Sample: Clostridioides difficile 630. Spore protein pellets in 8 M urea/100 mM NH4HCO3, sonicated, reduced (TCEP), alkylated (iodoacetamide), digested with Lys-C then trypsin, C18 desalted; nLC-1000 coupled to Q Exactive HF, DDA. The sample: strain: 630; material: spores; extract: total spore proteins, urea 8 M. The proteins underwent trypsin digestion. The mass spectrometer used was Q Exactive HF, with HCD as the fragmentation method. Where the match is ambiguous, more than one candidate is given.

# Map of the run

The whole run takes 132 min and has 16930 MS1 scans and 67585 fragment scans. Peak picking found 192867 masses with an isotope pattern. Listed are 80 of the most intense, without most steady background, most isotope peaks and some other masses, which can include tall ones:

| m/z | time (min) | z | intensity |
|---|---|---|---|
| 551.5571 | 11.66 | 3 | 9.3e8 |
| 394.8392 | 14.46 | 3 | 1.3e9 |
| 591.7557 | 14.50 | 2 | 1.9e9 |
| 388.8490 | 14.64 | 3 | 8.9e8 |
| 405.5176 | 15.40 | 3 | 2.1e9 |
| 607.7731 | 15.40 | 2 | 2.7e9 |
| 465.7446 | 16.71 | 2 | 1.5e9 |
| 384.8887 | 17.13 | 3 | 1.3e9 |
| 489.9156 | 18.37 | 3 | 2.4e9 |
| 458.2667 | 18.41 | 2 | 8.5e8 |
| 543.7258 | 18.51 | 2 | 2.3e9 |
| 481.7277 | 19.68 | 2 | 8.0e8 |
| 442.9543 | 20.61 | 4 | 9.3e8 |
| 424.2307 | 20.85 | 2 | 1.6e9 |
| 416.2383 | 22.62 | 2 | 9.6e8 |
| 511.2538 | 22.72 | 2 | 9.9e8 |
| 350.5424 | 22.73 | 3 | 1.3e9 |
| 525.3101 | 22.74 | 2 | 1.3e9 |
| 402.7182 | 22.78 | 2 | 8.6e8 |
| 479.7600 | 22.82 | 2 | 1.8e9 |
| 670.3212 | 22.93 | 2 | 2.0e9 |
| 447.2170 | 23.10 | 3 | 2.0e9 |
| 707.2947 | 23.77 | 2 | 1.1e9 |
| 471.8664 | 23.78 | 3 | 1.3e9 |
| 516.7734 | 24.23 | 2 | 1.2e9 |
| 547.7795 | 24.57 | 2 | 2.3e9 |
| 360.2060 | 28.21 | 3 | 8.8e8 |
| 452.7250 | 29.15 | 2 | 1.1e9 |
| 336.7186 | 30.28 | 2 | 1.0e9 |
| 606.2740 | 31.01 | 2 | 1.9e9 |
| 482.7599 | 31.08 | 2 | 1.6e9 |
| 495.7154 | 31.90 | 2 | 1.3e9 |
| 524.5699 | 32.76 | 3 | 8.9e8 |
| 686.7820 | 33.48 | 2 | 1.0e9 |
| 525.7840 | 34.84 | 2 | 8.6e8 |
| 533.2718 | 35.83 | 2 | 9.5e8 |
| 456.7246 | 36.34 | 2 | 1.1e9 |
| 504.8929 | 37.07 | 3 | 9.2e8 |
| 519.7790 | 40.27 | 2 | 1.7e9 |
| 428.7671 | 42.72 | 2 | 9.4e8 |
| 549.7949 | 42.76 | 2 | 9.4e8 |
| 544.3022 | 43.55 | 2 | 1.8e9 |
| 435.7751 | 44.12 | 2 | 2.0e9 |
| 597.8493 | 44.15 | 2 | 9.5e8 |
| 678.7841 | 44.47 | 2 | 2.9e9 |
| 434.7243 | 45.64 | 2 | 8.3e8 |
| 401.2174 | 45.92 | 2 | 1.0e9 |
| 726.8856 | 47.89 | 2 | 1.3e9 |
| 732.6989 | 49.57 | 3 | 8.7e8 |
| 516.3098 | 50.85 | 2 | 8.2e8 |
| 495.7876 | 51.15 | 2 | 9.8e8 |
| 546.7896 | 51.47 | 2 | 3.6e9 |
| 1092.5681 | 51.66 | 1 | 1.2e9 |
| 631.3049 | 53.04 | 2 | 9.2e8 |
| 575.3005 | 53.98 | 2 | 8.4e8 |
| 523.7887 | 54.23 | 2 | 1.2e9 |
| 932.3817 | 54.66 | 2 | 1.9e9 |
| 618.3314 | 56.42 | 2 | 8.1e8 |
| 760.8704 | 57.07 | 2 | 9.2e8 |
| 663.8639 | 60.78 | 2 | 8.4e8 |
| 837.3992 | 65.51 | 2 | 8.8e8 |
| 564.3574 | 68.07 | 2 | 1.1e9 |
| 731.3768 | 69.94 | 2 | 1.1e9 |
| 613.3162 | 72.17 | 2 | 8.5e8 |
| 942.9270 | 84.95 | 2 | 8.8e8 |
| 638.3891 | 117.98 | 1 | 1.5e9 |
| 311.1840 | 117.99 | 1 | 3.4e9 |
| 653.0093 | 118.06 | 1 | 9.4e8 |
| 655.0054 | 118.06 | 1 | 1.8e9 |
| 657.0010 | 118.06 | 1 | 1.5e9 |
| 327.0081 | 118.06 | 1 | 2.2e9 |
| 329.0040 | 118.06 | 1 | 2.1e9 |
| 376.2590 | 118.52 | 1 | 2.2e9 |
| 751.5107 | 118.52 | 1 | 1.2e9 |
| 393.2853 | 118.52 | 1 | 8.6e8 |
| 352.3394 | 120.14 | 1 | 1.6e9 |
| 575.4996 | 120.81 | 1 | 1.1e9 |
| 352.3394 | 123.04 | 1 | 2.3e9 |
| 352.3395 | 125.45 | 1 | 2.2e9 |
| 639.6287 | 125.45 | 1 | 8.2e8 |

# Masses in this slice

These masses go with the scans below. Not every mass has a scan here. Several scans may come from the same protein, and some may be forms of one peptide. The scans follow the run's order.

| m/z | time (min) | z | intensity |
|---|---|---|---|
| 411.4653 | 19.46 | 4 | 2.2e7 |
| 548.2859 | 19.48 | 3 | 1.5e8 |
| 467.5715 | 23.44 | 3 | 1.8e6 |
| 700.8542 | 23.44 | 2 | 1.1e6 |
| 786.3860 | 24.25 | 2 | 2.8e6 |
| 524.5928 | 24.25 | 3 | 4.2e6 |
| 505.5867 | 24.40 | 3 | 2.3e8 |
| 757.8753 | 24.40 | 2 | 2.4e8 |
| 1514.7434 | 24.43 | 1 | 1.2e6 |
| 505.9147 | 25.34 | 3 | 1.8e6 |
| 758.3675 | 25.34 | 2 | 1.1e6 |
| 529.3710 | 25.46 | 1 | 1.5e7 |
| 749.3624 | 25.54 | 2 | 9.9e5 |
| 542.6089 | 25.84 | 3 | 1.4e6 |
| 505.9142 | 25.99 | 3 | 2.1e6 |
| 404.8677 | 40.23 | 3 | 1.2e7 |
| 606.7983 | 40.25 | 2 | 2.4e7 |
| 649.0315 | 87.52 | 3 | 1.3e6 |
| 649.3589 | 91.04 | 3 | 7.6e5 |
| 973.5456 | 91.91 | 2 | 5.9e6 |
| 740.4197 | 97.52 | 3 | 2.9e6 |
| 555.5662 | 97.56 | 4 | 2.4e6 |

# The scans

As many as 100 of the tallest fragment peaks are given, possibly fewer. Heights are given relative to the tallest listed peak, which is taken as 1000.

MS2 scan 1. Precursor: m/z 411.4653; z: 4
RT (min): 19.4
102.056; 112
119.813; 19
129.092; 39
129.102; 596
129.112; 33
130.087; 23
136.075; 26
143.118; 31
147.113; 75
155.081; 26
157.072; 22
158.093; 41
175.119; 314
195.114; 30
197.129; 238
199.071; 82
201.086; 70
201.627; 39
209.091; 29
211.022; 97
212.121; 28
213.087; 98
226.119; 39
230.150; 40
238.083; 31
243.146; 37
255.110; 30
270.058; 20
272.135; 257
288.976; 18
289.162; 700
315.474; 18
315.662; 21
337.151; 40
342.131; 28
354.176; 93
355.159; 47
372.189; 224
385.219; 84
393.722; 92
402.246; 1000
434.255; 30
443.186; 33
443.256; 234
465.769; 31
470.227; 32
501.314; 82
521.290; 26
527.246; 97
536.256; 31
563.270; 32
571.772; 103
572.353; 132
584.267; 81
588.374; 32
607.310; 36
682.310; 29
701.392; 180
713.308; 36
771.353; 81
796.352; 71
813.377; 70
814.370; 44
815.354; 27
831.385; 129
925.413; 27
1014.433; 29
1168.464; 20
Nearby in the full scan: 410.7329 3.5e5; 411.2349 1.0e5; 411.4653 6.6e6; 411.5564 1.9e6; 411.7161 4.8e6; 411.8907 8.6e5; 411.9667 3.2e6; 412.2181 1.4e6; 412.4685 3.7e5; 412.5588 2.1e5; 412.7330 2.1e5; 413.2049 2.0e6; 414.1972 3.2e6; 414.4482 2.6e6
Sequence: KNEPDETKEAVINR
Reliability: almost certain, 99%
Explained peaks:
  402.246 y(3)
  289.162 y(2)
  175.119 y(1)
  272.135 y(2)-NH3
  372.189 b(3)
  701.392 y(6)
  572.353 y(5)
  102.056 imm. E
  571.772 b(10) 2+
  213.087 PD internal
  527.246 b(9)-H2O 2+
  354.176 b(3)-H2O
  385.219 y(3)-NH3
  501.314 y(4)
  584.267 b(5)
  796.352 b(7)-H2O
  201.086 EA internal
  355.159 b(3)-NH3
  814.370 b(7)
  158.093 y(1)-NH3
  230.150 TK internal
  201.627 y(3) 2+
  226.119 b(2)-NH3
  243.146 b(2)
  713.308 b(6)
  129.112 imm. R
  536.256 b(9) 2+
  465.769 y(8) 2+
  342.131 EPD internal
  925.413 b(8)-NH3
  521.290 y(9)-H2O 2+

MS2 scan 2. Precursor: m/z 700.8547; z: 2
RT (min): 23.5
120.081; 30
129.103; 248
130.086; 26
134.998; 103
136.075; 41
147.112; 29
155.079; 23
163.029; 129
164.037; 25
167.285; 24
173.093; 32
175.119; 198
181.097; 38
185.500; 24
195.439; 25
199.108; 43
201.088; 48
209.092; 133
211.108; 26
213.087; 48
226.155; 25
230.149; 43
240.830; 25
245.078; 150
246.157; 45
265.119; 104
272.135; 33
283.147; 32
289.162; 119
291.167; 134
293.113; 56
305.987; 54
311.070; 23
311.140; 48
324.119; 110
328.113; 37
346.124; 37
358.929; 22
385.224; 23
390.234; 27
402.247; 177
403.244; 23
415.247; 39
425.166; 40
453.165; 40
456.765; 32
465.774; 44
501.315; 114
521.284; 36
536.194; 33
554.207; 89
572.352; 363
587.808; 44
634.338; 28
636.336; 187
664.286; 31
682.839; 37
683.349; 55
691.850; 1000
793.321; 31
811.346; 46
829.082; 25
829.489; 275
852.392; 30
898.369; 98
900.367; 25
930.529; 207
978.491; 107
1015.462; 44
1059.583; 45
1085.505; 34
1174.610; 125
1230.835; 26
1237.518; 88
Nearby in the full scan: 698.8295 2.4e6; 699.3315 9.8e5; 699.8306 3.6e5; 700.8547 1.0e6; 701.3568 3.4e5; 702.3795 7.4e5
Relative to scan 1, the neutral mass is about 242.14 Da lighter. The peaks in common include that scan's y(1), y(2), y(3), y(4), y(5) and y(8) 2+.
Sequence: EPDETKEAVINR
Reliability: almost certain, 99%
Explained peaks:
  691.850 parent-H2O 2+
  572.352 y(5)
  829.489 y(7)
  175.119 y(1)
  636.336 y(11) 2+
  402.247 y(3)
  245.078 DE internal
  209.092 b(2)-H2O
  1174.610 y(10)
  289.162 y(2)
  501.315 y(4)
  324.119 b(3)-H2O
  554.207 b(5)-H2O
  201.088 EA internal
  213.087 PD internal
  811.346 b(7)-H2O
  1059.583 y(9)
  465.774 y(8) 2+
  587.808 y(10) 2+
  230.149 TK internal
  199.108 a(2)
  453.165 b(4)-H2O
  415.247 y(7) 2+
  328.113 DET-H2O internal
  346.124 DET internal
  521.284 y(9)-H2O 2+
  272.135 y(2)-NH3
  173.093 EA-CO internal
  456.765 y(8)-H2O 2+
  385.224 y(3)-NH3

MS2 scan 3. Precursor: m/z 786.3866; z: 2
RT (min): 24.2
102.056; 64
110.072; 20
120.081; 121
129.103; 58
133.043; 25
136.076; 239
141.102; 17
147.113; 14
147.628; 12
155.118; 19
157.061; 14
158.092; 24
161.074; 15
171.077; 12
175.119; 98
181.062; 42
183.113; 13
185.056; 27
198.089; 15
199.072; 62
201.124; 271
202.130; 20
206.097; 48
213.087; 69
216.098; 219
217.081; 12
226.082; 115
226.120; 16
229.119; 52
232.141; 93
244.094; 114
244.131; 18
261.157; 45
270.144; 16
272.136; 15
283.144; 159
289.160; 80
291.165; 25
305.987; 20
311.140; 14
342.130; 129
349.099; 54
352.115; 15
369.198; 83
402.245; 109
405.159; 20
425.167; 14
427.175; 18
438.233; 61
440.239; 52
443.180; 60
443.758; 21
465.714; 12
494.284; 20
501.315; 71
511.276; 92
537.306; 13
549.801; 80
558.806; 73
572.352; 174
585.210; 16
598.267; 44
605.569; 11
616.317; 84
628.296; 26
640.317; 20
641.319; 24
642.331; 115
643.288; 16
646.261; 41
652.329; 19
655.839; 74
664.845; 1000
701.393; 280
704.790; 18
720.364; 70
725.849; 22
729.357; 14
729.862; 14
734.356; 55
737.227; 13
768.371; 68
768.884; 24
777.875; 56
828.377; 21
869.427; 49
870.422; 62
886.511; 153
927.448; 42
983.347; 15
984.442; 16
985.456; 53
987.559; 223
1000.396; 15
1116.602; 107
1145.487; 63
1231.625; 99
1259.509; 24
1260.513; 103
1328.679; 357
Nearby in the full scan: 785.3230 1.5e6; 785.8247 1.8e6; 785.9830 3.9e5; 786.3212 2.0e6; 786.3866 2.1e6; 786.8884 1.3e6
Against scan 1, the neutral mass is about 71.07 Da lighter. The peaks in common include that scan's y(1), y(2), y(3), y(4), y(5) and y(6).
Sequence: NEPDETK[Carbamidomethyl]EAVINR
Reliability: highly likely, 90%
Explained peaks:
  664.845 y(11) 2+
  1328.679 y(11)
  701.393 y(6)
  987.559 y(8)
  216.098 a(2)
  572.352 y(5)
  886.511 y(7)
  342.130 EPD internal
  226.082 b(2)-H2O
  244.094 b(2)
  402.245 y(3)
  1116.602 y(9)
  1231.625 y(10)
  175.119 y(1)
  616.317 y(10) 2+
  549.801 y(9)-H2O 2+
  289.160 y(2)
  655.839 y(11)-H2O 2+
  558.806 y(9) 2+
  501.315 y(4)
  720.364 y(12)-H2O 2+
  213.087 PD internal
  102.056 imm. E
  443.180 PDET internal
  777.875 parent-NH3 2+
  628.296 PDETK[Carbamidomethyl] internal
  158.092 y(1)-NH3
  443.758 y(7) 2+
  494.284 y(8) 2+
  585.210 b(5)
  272.136 y(2)-NH3
  729.862 y(12) 2+ isotope
  729.357 y(12) 2+

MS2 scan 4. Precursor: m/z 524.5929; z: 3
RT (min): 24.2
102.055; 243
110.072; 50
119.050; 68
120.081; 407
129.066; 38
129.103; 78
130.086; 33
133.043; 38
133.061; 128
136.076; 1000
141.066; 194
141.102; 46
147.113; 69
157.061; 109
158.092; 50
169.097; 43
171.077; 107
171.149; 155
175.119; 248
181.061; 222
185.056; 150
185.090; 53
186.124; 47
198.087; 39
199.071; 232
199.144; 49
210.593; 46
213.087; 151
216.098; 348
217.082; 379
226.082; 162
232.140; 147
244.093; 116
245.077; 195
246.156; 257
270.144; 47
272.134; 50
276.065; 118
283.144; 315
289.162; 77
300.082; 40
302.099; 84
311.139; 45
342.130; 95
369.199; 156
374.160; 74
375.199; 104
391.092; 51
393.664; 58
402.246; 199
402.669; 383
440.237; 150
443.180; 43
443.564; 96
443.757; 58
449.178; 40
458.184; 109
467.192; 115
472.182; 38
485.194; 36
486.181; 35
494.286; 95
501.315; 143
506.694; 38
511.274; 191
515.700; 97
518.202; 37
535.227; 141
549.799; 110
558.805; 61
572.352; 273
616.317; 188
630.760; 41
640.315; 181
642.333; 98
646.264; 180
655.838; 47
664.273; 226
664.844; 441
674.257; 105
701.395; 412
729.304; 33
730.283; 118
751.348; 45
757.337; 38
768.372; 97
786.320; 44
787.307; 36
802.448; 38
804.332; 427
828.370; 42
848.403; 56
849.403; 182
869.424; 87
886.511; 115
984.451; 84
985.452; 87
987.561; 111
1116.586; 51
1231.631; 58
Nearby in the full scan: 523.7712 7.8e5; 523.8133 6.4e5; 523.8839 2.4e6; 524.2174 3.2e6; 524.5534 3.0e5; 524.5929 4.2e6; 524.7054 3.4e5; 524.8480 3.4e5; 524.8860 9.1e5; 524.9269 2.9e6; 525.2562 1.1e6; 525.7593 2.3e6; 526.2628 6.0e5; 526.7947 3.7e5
The same neutral mass as scan 3, at another charge and at about the same time. Recurring here: that scan's y(7), y(7) 2+, y(8), y(8) 2+, y(9) 2+, y(10), y(10) 2+ and y(11) 2+.
Sequence: NEPDETK[Carbamidomethyl]EAVINR
Reliability: highly likely, 90%
Explained peaks:
  664.844 y(11) 2+
  701.395 y(6)
  216.098 a(2)
  572.352 y(5)
  175.119 y(1)
  102.055 imm. E
  402.246 y(3)
  616.317 y(10) 2+
  226.082 b(2)-H2O
  501.315 y(4)
  244.093 b(2)
  886.511 y(7)
  987.561 y(8)
  549.799 y(9)-H2O 2+
  443.564 y(11) 3+
  494.286 y(8) 2+
  342.130 EPD internal
  289.162 y(2)
  558.805 y(9) 2+
  1231.631 y(10)
  443.757 y(7) 2+
  158.092 y(1)-NH3
  272.134 y(2)-NH3
  655.838 y(11)-H2O 2+
  443.180 PDET internal
  757.337 PDETK[Carbamidomethyl]E internal

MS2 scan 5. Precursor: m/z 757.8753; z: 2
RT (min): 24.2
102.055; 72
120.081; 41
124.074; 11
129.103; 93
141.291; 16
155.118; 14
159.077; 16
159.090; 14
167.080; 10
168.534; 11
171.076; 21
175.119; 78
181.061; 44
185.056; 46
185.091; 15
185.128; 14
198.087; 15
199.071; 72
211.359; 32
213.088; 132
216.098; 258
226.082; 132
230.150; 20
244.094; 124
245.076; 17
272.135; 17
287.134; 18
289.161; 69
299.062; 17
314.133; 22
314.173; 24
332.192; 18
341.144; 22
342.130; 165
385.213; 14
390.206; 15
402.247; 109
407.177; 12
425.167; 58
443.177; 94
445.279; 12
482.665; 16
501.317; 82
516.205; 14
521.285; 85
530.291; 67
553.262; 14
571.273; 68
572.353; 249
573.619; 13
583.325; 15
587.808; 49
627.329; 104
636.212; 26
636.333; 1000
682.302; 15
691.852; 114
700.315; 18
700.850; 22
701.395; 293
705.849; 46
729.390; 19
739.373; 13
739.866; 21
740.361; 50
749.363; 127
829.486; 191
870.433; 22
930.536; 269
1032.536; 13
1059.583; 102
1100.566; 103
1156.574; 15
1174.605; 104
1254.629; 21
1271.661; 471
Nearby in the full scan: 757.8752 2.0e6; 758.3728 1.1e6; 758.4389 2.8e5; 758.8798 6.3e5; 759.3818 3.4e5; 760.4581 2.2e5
Against scan 4, this peptide measures about 57.02 Da lighter. The peaks in common include scan 4's b(2), y(1), y(2), y(3), y(4), y(5) and y(6). Shifted by that mass, divided by the ion's charge: scan 4's y(7) to 829.486, y(8) to 930.536, y(9) 2+ to 530.291, y(10) to 1174.605, y(10) 2+ to 587.808.
Sequence: NEPDETKEAVINR
Reliability: almost certain, 99%
Explained peaks:
  636.333 y(11) 2+
  1271.661 y(11)
  701.395 y(6)
  930.536 y(8)
  216.098 a(2)
  572.353 y(5)
  829.486 y(7)
  342.130 EPD internal
  213.088 PD internal
  226.082 b(2)-H2O
  749.363 parent-NH3 2+
  244.094 b(2)
  691.852 y(12)-H2O 2+
  402.247 y(3)
  1174.605 y(10)
  627.329 y(11)-H2O 2+
  1059.583 y(9)
  443.177 PDET internal
  521.285 y(9)-H2O 2+
  501.317 y(4)
  175.119 y(1)
  102.055 imm. E
  289.161 y(2)
  571.273 PDETK internal
  530.291 y(9) 2+
  587.808 y(10) 2+
  700.850 y(12) 2+
  341.144 b(3)
  1254.629 y(11)-NH3
  230.150 TK internal
  700.315 PDETKE internal
  272.135 y(2)-NH3
  245.076 DE internal
  185.091 PD-CO internal

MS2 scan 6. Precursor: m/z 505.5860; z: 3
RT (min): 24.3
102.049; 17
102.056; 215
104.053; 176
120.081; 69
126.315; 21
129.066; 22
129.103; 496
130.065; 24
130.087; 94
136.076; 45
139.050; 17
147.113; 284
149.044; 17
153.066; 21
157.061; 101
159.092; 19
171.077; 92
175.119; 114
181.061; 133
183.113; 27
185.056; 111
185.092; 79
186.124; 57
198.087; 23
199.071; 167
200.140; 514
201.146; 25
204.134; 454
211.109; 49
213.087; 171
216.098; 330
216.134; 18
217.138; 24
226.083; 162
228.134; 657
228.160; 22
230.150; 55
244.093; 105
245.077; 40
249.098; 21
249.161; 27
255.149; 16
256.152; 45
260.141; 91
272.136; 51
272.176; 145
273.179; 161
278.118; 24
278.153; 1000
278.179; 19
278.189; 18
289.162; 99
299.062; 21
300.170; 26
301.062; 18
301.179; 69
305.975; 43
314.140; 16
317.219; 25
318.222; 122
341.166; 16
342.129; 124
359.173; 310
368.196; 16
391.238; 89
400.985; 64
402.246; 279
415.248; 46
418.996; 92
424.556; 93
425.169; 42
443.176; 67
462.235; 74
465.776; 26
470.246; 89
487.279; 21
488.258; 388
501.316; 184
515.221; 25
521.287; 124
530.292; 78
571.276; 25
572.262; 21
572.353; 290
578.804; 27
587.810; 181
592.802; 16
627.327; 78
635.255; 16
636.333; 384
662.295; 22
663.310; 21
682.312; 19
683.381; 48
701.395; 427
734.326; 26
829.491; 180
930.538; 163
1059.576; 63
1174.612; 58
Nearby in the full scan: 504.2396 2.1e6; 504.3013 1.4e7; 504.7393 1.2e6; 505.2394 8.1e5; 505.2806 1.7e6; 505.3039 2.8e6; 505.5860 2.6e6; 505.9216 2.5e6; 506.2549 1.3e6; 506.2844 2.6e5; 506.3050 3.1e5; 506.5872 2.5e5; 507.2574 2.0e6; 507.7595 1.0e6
Same neutral mass as scan 5, at another charge and at about the same time. The peaks in common include that scan's y(6), y(7), y(8), y(9), y(9) 2+, y(10), y(10) 2+ and y(11) 2+.
Sequence: NEPDETKEAVINR
Reliability: almost certain, 99%
Explained peaks:
  701.395 y(6)
  636.333 y(11) 2+
  216.098 a(2)
  572.353 y(5)
  402.246 y(3)
  102.056 imm. E
  501.316 y(4)
  587.810 y(10) 2+
  829.491 y(7)
  930.538 y(8)
  226.083 b(2)-H2O
  342.129 EPD internal
  521.287 y(9)-H2O 2+
  175.119 y(1)
  244.093 b(2)
  289.162 y(2)
  424.556 y(11) 3+
  627.327 y(11)-H2O 2+
  530.292 y(9) 2+
  443.176 PDET internal
  1059.576 y(9)
  1174.612 y(10)
  272.136 y(2)-NH3
  683.381 y(6)-H2O
  415.248 y(7) 2+
  578.804 y(10)-H2O 2+
  465.776 y(8) 2+
  571.276 PDETK internal

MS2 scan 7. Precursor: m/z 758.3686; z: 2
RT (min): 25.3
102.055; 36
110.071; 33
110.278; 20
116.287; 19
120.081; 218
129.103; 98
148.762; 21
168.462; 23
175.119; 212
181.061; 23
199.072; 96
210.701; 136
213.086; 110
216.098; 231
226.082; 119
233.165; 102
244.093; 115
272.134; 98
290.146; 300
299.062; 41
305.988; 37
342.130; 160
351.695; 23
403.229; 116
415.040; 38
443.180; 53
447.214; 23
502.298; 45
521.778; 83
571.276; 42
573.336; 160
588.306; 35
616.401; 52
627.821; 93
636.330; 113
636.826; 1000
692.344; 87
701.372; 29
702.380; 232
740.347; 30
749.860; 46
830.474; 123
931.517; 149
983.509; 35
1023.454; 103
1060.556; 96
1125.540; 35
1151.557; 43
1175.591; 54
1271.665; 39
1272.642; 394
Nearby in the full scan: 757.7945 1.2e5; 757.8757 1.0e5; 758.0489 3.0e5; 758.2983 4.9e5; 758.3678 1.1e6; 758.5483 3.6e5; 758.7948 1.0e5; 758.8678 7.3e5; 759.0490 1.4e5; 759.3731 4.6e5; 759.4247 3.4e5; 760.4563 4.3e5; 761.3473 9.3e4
Compared with scan 6, the neutral mass is about 0.99 Da heavier. Recurring here: that scan's b(2) and y(1). Moved by the same mass: that scan's y(2) to 290.146, y(3) to 403.229, y(4) to 502.298, y(5) to 573.336, y(6) to 702.380.
Sequence: NEPDETKEAVIN[Deamidated]R
Reliability: almost certain, 99%
Explained peaks:
  636.826 y(11) 2+
  1272.642 y(11)
  290.146 y(2)
  702.380 y(6)
  216.098 a(2)
  175.119 y(1)
  573.336 y(5)
  342.130 EPD internal
  931.517 y(8)
  830.474 y(7)
  226.082 b(2)-H2O
  403.229 y(3)
  244.093 b(2)
  213.086 PD internal
  272.134 y(2)-H2O
  1060.556 y(9)
  627.821 y(11)-H2O 2+
  692.344 y(12)-H2O 2+
  521.778 y(9)-H2O 2+
  1175.591 y(10)
  443.180 PDET internal
  749.860 parent-NH3 2+
  502.298 y(4)
  571.276 PDETK internal
  102.055 imm. E
  351.695 y(6) 2+

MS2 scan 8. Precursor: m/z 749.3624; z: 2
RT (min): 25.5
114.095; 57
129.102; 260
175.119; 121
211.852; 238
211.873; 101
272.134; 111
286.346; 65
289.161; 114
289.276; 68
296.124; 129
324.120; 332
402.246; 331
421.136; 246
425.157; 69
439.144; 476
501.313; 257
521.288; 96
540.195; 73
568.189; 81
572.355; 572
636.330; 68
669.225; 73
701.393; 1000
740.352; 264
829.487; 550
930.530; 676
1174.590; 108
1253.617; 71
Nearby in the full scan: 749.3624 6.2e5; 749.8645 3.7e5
Compared with scan 5, this peptide measures about 17.03 Da lighter. The peaks in common include scan 5's y(3), y(4), y(5), y(6), y(7), y(8), y(10) and y(11) 2+. Shifted by that mass: that scan's b(3) to 324.120.
Sequence: N[Ammonia-loss]EPDETKEAVINR
Reliability: more likely than not, 70%
Not ruled out: other, less likely, 30%
Explained peaks:
  701.393 y(6)
  930.530 y(8)
  572.355 y(5)
  829.487 y(7)
  439.144 b(4)
  324.120 b(3)
  402.246 y(3)
  740.352 parent-H2O 2+
  501.313 y(4)
  421.136 b(4)-H2O
  296.124 a(3)
  175.119 y(1)
  289.161 y(2)
  272.134 y(2)-NH3
  1174.590 y(10)
  521.288 y(9)-H2O 2+
  568.189 b(5)
  540.195 a(5)
  669.225 b(6)
  636.330 y(11) 2+

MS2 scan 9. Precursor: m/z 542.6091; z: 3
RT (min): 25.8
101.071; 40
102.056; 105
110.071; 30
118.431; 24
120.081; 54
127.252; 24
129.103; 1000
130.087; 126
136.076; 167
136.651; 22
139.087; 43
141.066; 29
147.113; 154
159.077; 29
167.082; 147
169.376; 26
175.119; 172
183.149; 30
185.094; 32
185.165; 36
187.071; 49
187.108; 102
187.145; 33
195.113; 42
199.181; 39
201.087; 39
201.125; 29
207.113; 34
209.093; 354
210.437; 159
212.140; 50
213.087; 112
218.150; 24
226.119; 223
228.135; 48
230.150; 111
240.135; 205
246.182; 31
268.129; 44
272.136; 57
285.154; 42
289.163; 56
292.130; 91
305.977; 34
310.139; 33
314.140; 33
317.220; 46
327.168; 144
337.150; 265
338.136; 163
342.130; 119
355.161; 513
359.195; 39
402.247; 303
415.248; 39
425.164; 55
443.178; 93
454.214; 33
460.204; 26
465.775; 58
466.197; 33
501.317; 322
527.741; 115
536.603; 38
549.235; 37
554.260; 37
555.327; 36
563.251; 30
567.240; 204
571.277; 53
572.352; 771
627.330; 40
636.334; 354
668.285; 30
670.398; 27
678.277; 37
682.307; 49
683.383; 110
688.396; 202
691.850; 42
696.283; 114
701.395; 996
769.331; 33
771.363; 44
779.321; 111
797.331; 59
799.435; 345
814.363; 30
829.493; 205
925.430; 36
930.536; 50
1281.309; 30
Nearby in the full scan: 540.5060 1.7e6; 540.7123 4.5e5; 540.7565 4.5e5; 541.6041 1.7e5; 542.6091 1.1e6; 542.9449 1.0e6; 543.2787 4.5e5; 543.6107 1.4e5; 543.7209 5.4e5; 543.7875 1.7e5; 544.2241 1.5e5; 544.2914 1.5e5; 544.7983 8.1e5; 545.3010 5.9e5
Against scan 1, the neutral mass is about 17.03 Da lighter. Recurring here: that scan's y(1), y(2), y(3), y(4), y(5), y(6) and y(8) 2+. Shifted by that mass: that scan's b(2) to 226.119, b(3) to 355.161, b(5) to 567.240, b(6) to 696.283, b(7) to 797.331.
Sequence: KN[Ammonia-loss]EPDETKEAVINR
Reliability: more likely than not, 75%
Not ruled out: other, less likely, 25%
Explained peaks:
  701.395 y(6)
  572.352 y(5)
  355.161 b(3)
  636.334 y(11) 2+
  209.093 b(2)-NH3
  501.317 y(4)
  402.247 y(3)
  337.150 b(3)-H2O
  226.119 b(2)
  829.493 y(7)
  567.240 b(5)
  175.119 y(1)
  338.136 b(3)-NH3
  327.168 a(3)
  342.130 EPD internal
  527.741 b(9) 2+
  696.283 b(6)
  213.087 PD internal
  230.150 TK internal
  779.321 b(7)-H2O
  683.383 y(6)-H2O
  102.056 imm. E
  443.178 PDET internal
  797.331 b(7)
  465.775 y(8) 2+
  272.136 y(2)-NH3
  289.163 y(2)
  571.277 PDETK internal
  212.140 TK-H2O internal
  930.536 y(8)
  228.135 IN internal
  691.850 y(12)-H2O 2+
  627.330 y(11)-H2O 2+
  359.195 ETK internal
  415.248 y(7) 2+
  201.087 EA internal
  536.603 parent-H2O 3+
  678.277 b(6)-H2O
  549.235 b(5)-H2O
  555.327 y(5)-NH3
  925.430 b(8)
  454.214 b(8)-H2O 2+
  185.094 PD-CO internal
  563.251 b(10) 2+
  668.285 a(6)

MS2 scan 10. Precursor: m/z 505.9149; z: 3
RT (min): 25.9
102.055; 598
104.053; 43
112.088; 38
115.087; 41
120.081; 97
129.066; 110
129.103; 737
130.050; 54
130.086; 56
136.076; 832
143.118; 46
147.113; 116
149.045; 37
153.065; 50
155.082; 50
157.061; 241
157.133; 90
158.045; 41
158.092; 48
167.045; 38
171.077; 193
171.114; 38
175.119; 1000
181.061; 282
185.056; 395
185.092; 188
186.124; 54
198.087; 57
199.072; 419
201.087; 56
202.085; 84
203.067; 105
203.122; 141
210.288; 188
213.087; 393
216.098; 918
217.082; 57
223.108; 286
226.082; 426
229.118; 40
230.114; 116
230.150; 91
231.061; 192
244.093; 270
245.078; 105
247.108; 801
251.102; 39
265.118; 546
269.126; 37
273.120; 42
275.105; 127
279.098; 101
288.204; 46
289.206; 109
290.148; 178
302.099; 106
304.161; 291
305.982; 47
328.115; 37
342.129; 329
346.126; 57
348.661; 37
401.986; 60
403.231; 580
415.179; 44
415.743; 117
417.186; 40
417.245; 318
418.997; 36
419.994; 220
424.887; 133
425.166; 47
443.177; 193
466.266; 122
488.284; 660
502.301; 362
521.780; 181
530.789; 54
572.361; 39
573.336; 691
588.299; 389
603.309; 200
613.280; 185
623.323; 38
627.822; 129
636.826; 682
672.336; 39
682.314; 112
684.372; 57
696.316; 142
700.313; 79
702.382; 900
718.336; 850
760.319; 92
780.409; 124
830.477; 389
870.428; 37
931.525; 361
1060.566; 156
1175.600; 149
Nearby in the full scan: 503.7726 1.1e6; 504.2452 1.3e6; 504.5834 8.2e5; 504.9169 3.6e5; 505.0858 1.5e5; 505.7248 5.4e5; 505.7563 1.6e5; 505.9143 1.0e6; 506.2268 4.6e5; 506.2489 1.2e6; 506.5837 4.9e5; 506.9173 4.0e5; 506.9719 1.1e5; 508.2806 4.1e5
Same neutral mass as scan 7, at another charge. The peaks in common include scan 7's y(4), y(5), y(6), y(7), y(8), y(9), y(10) and y(11) 2+.
Sequence: NEPDETKEAVIN[Deamidated]R
Reliability: almost certain, 99%
Explained peaks:
  175.119 y(1)
  216.098 a(2)
  702.382 y(6)
  573.336 y(5)
  636.826 y(11) 2+
  102.055 imm. E
  403.231 y(3)
  226.082 b(2)-H2O
  830.477 y(7)
  588.299 y(10) 2+
  502.301 y(4)
  931.525 y(8)
  342.129 EPD internal
  244.093 b(2)
  443.177 PDET internal
  521.780 y(9)-H2O 2+
  290.148 y(2)
  1060.566 y(9)
  1175.600 y(10)
  424.887 y(11) 3+
  627.822 y(11)-H2O 2+
  466.266 y(8) 2+
  415.743 y(7) 2+
  700.313 PDETKE internal
  684.372 y(6)-H2O
  346.126 DET internal
  530.789 y(9) 2+
  158.092 y(1)-NH3
  273.120 y(2)-NH3
  112.088 imm. R-NH3
  328.115 DET-H2O internal

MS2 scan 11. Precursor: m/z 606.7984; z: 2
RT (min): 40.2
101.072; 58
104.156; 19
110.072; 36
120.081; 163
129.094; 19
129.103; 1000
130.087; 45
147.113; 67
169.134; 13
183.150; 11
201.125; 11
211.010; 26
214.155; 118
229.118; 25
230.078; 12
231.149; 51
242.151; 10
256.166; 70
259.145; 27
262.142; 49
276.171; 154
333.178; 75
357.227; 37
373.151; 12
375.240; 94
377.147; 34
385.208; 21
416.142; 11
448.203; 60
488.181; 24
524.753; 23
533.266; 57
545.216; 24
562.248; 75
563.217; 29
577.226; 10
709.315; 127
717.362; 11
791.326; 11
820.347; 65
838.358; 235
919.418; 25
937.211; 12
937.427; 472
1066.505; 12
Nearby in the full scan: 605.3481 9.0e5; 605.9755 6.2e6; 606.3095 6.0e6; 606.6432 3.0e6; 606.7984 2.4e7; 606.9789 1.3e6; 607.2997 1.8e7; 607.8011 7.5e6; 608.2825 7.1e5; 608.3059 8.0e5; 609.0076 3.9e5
Sequence: FKVEFNDADK
Reliability: almost certain, 99%
Explained peaks:
  129.103 y(1)-H2O
  937.427 y(8)
  838.358 y(7)
  120.081 imm. F
  276.171 b(2)
  709.315 y(6)
  375.240 b(3)
  333.178 y(3)
  562.248 y(5)
  147.113 y(1)
  820.347 y(7)-H2O
  448.203 y(4)
  533.266 y(9) 2+
  262.142 y(2)
  130.087 y(1)-NH3
  357.227 b(3)-H2O
  377.147 FND internal
  259.145 b(2)-NH3
  229.118 VE internal
  919.418 y(8)-H2O
  545.216 y(5)-NH3
  524.753 y(9)-NH3 2+
  230.078 ND internal
  416.142 NDAD internal
  201.125 VE-CO internal

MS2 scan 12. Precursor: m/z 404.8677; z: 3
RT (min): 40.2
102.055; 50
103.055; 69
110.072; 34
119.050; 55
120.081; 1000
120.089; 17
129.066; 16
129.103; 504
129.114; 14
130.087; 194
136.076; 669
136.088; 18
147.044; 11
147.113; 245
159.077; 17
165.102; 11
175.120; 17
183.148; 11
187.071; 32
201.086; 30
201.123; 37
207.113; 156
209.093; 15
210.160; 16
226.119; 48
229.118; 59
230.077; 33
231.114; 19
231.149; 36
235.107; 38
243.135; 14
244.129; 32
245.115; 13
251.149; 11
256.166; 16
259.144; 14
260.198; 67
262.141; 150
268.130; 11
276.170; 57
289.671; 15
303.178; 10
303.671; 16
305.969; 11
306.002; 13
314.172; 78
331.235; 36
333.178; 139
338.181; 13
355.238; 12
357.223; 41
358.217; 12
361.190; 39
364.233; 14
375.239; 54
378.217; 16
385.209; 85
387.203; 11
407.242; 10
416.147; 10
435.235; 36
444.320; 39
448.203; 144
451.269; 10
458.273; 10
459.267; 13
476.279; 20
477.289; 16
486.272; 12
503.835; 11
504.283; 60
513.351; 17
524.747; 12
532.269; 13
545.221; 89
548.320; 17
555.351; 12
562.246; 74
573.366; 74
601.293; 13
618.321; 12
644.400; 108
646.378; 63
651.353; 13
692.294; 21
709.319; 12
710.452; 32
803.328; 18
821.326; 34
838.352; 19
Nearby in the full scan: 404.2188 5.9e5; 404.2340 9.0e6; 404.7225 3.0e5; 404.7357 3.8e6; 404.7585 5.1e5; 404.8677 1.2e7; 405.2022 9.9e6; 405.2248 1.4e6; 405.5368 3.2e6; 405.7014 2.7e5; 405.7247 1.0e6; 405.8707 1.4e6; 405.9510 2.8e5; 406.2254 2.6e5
The same neutral mass as scan 11, at another charge and at about the same time. The peaks in common include that scan's b(3), y(1), y(2), y(3), y(4), y(5), y(6) and y(7).
Sequence: FKVEFNDADK
Reliability: almost certain, 99%
Explained peaks:
  120.081 imm. F
  129.103 y(1)-H2O
  147.113 y(1)
  130.087 y(1)-NH3
  262.141 y(2)
  448.203 y(4)
  333.178 y(3)
  545.221 y(5)-NH3
  562.246 y(5)
  504.283 b(4)
  229.118 VE internal
  276.170 b(2)
  375.239 b(3)
  102.055 imm. E
  357.223 b(3)-H2O
  201.123 VE-CO internal
  821.326 y(7)-NH3
  230.077 ND internal
  187.071 DA internal
  244.129 y(2)-H2O
  692.294 y(6)-NH3
  838.352 y(7)
  159.077 DA-CO internal
  259.144 b(2)-NH3
  245.115 y(2)-NH3
  651.353 b(5)
  524.747 b(9)-H2O 2+
  709.319 y(6)
  486.272 b(4)-H2O
  358.217 b(3)-NH3

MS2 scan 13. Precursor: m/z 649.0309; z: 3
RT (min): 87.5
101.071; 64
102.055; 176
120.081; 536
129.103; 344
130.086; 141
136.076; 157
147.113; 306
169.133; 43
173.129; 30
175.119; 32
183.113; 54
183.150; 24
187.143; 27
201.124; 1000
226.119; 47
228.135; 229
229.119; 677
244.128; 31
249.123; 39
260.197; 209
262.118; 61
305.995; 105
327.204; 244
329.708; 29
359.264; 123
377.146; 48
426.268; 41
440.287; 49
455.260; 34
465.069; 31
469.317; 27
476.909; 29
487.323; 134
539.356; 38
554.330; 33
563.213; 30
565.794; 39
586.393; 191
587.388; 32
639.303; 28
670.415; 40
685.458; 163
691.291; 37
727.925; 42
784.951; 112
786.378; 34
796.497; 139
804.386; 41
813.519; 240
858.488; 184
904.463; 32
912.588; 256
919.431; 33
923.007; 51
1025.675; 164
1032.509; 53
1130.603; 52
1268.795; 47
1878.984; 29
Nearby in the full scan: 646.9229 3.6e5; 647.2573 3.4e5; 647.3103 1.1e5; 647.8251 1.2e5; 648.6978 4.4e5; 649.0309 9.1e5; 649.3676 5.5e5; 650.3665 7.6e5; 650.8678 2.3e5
Sequence: VEFNDADKLVQVVQVIK with an M+1 precursor
Reliability: almost certain, 99%
Explained peaks:
  201.124 a(2)
  229.119 b(2)
  120.081 imm. F
  129.103 y(1)-H2O
  147.113 y(1)
  912.588 y(8)
  327.204 VQV internal
  813.519 y(7)
  228.135 VQ internal
  260.197 y(2)
  586.393 y(5)
  858.488 y(15) 2+
  102.055 imm. E
  1025.675 y(9)
  685.458 y(6)
  130.086 y(1)-NH3
  796.497 y(7)-NH3
  487.323 y(4)
  359.264 y(3)
  784.951 y(14) 2+
  101.071 imm. Q
  262.118 FN internal
  1032.509 b(9)
  923.007 y(16) 2+
  440.287 LVQV internal
  377.146 FND internal
  1268.795 y(11)
  727.925 y(13) 2+
  426.268 VQVV internal
  670.415 y(12) 2+
  455.260 QVVQ internal
  244.128 DK internal
  469.317 y(4)-H2O

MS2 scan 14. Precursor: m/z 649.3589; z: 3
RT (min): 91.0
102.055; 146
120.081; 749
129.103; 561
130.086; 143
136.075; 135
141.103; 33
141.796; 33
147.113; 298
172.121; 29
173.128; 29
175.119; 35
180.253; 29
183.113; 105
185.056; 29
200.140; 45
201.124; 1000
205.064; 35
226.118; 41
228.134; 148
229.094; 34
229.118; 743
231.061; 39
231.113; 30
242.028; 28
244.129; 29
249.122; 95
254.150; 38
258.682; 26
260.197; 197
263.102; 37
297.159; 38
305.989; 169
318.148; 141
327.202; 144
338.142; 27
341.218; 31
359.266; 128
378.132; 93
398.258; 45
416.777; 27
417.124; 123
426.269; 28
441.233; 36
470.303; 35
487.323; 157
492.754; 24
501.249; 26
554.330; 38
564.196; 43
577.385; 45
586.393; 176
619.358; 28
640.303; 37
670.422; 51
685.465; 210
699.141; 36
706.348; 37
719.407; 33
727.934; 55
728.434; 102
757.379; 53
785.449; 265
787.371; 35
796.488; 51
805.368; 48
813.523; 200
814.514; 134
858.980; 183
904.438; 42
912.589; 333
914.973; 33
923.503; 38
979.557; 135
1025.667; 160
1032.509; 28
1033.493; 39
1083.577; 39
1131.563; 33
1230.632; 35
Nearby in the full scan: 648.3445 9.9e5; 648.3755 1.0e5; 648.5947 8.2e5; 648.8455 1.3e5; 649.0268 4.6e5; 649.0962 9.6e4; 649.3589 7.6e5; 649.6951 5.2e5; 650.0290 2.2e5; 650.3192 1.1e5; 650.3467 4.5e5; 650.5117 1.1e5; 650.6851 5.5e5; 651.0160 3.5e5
Sequence: VEFNDADKLVQVVEVIK with an M+1 precursor
Reliability: almost certain, 99%
Explained peaks:
  201.124 a(2)
  120.081 imm. F
  229.118 b(2)
  129.103 y(1)-H2O
  147.113 y(1)
  785.449 y(14) 2+
  260.197 y(2)
  858.980 y(15) 2+
  228.134 VQ internal
  102.055 imm. E
  327.202 VQV internal
  130.086 y(1)-NH3
  814.514 y(7)
  359.266 y(3)
  728.434 y(13) 2+
  796.488 y(7)-H2O
  200.140 VQ-CO internal
  923.503 y(16) 2+
  470.303 y(4)-H2O
  719.407 y(13)-H2O 2+
  1131.563 b(10)
  341.218 LVQ internal
  244.129 DK internal
  1032.509 b(9)
  426.269 VQVV internal

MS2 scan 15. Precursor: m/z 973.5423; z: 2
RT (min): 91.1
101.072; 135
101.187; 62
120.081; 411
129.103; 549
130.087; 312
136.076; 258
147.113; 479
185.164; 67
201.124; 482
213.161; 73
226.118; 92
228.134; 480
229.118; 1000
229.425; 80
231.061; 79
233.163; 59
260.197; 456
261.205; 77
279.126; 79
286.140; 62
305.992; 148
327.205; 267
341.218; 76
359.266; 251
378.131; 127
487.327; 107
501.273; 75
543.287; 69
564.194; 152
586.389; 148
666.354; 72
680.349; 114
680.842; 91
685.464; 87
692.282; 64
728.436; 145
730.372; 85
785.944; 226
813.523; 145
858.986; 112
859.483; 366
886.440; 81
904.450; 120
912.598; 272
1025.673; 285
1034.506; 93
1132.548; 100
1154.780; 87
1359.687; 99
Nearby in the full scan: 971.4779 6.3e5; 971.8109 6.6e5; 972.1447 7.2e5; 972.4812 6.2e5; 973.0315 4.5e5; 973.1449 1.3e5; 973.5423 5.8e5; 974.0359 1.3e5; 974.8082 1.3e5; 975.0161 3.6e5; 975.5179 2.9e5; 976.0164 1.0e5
Sequence: VEFN[Deamidated]DADKLVQVVQVIK with an M+1 precursor
Reliability: highly likely, 90%
Explained peaks:
  229.118 b(2)
  129.103 y(1)-H2O
  201.124 a(2)
  228.134 VQ internal
  147.113 y(1)
  260.197 y(2)
  120.081 imm. F
  859.483 y(15) 2+ isotope
  130.087 y(1)-NH3
  1025.673 y(9)
  912.598 y(8)
  327.205 VQV internal
  359.266 y(3)
  586.389 y(5)
  813.523 y(7)
  101.072 imm. Q
  378.131 FN[Deamidated]D internal
  680.349 b(12) 2+
  858.986 y(15) 2+
  487.327 y(4)
  1132.548 b(10)
  1359.687 b(12)
  685.464 y(6)
  231.061 N[Deamidated]D internal
  341.218 LVQ internal
  213.161 LV internal
  185.164 LV-CO internal

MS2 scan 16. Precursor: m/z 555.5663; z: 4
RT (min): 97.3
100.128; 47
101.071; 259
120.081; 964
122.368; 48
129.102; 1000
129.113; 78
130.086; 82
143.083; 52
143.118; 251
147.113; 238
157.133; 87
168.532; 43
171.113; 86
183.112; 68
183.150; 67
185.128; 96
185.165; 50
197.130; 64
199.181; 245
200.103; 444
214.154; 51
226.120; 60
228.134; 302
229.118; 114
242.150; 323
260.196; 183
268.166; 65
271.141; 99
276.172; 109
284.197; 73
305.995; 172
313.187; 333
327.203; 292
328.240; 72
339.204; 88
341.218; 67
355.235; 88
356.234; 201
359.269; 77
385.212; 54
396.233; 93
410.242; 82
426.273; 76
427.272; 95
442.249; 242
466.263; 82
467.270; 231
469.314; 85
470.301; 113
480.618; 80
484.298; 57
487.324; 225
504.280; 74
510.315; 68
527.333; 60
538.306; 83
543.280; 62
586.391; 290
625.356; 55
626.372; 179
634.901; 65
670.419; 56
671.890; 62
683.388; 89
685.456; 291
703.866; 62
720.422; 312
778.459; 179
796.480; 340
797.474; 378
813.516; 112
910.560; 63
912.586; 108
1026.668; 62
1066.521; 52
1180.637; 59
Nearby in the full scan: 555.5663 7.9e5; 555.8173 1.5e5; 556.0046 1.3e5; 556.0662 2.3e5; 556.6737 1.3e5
Relative to scan 12, the neutral mass is about 1006.65 Da heavier. The peaks in common include scan 12's b(2), b(4) and y(1).
Sequence: FKVEFNDADKLVQVVQVIK
Reliability: almost certain, 99%
Explained peaks:
  129.102 y(1)-H2O
  120.081 imm. F
  327.203 VQV internal
  685.456 y(6)
  586.391 y(5)
  101.071 imm. Q
  147.113 y(1)
  487.324 y(4)
  260.196 y(2)
  470.301 y(4)-NH3
  813.516 y(7)
  276.172 b(2)
  912.586 y(8)
  469.314 y(4)-H2O
  130.086 y(1)-NH3
  359.269 y(3)
  426.273 VQVV internal
  504.280 b(4)
  341.218 LVQ internal
  634.901 y(11) 2+
  703.866 b(12) 2+
  670.419 y(12) 2+

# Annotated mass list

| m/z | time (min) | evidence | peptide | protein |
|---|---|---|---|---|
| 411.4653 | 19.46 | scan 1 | KNEPDETKEAVINR | etfA3 |
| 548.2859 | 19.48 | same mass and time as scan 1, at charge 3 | KNEPDETKEAVINR | etfA3 |
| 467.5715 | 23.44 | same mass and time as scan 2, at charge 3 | EPDETKEAVINR | etfA3 |
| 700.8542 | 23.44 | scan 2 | EPDETKEAVINR | etfA3 |
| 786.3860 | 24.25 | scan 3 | NEPDETK[Carbamidomethyl]EAVINR | etfA3 |
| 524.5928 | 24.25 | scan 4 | NEPDETK[Carbamidomethyl]EAVINR | etfA3 |
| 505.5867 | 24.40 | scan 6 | NEPDETKEAVINR | etfA3 |
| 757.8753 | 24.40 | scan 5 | NEPDETKEAVINR | etfA3 |
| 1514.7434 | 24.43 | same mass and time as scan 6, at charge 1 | NEPDETKEAVINR | etfA3 |
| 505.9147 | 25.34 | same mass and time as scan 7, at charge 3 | NEPDETKEAVIN[Deamidated]R | etfA3 |
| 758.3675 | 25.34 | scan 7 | NEPDETKEAVIN[Deamidated]R | etfA3 |
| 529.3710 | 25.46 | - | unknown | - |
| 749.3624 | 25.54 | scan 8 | N[Ammonia-loss]EPDETKEAVINR (uncertain) | etfA3, if the peptide is right |
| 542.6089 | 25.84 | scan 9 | KN[Ammonia-loss]EPDETKEAVINR (uncertain) | etfA3, if the peptide is right |
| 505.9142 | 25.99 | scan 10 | NEPDETKEAVIN[Deamidated]R | etfA3 |
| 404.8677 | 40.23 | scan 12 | FKVEFNDADK | etfA3 |
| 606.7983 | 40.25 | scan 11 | FKVEFNDADK | etfA3 |
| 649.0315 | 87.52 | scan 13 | VEFNDADKLVQVVQVIK with an M+1 precursor | etfA3 |
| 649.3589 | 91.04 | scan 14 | VEFNDADKLVQVVEVIK with an M+1 precursor | etfA3 (or a close relative) |
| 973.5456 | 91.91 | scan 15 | VEFN[Deamidated]DADKLVQVVQVIK with an M+1 precursor | etfA3 |
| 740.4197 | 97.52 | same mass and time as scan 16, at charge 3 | FKVEFNDADKLVQVVQVIK | etfA3 |
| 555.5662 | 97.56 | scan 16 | FKVEFNDADKLVQVVQVIK | etfA3 |

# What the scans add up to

- Scans 1, 2, 3, 4, 5, 6, 7, 10, 11, 12, 13, 14, 15 and 16: 7 peptides of Electron transfer flavoprotein subunit alpha (etfA3, Q18AQ5). These scans cover residues 166-198 of its 336 residues. 1 of the peptides could also come from a close relative. Scans 8 and 9 may belong here too.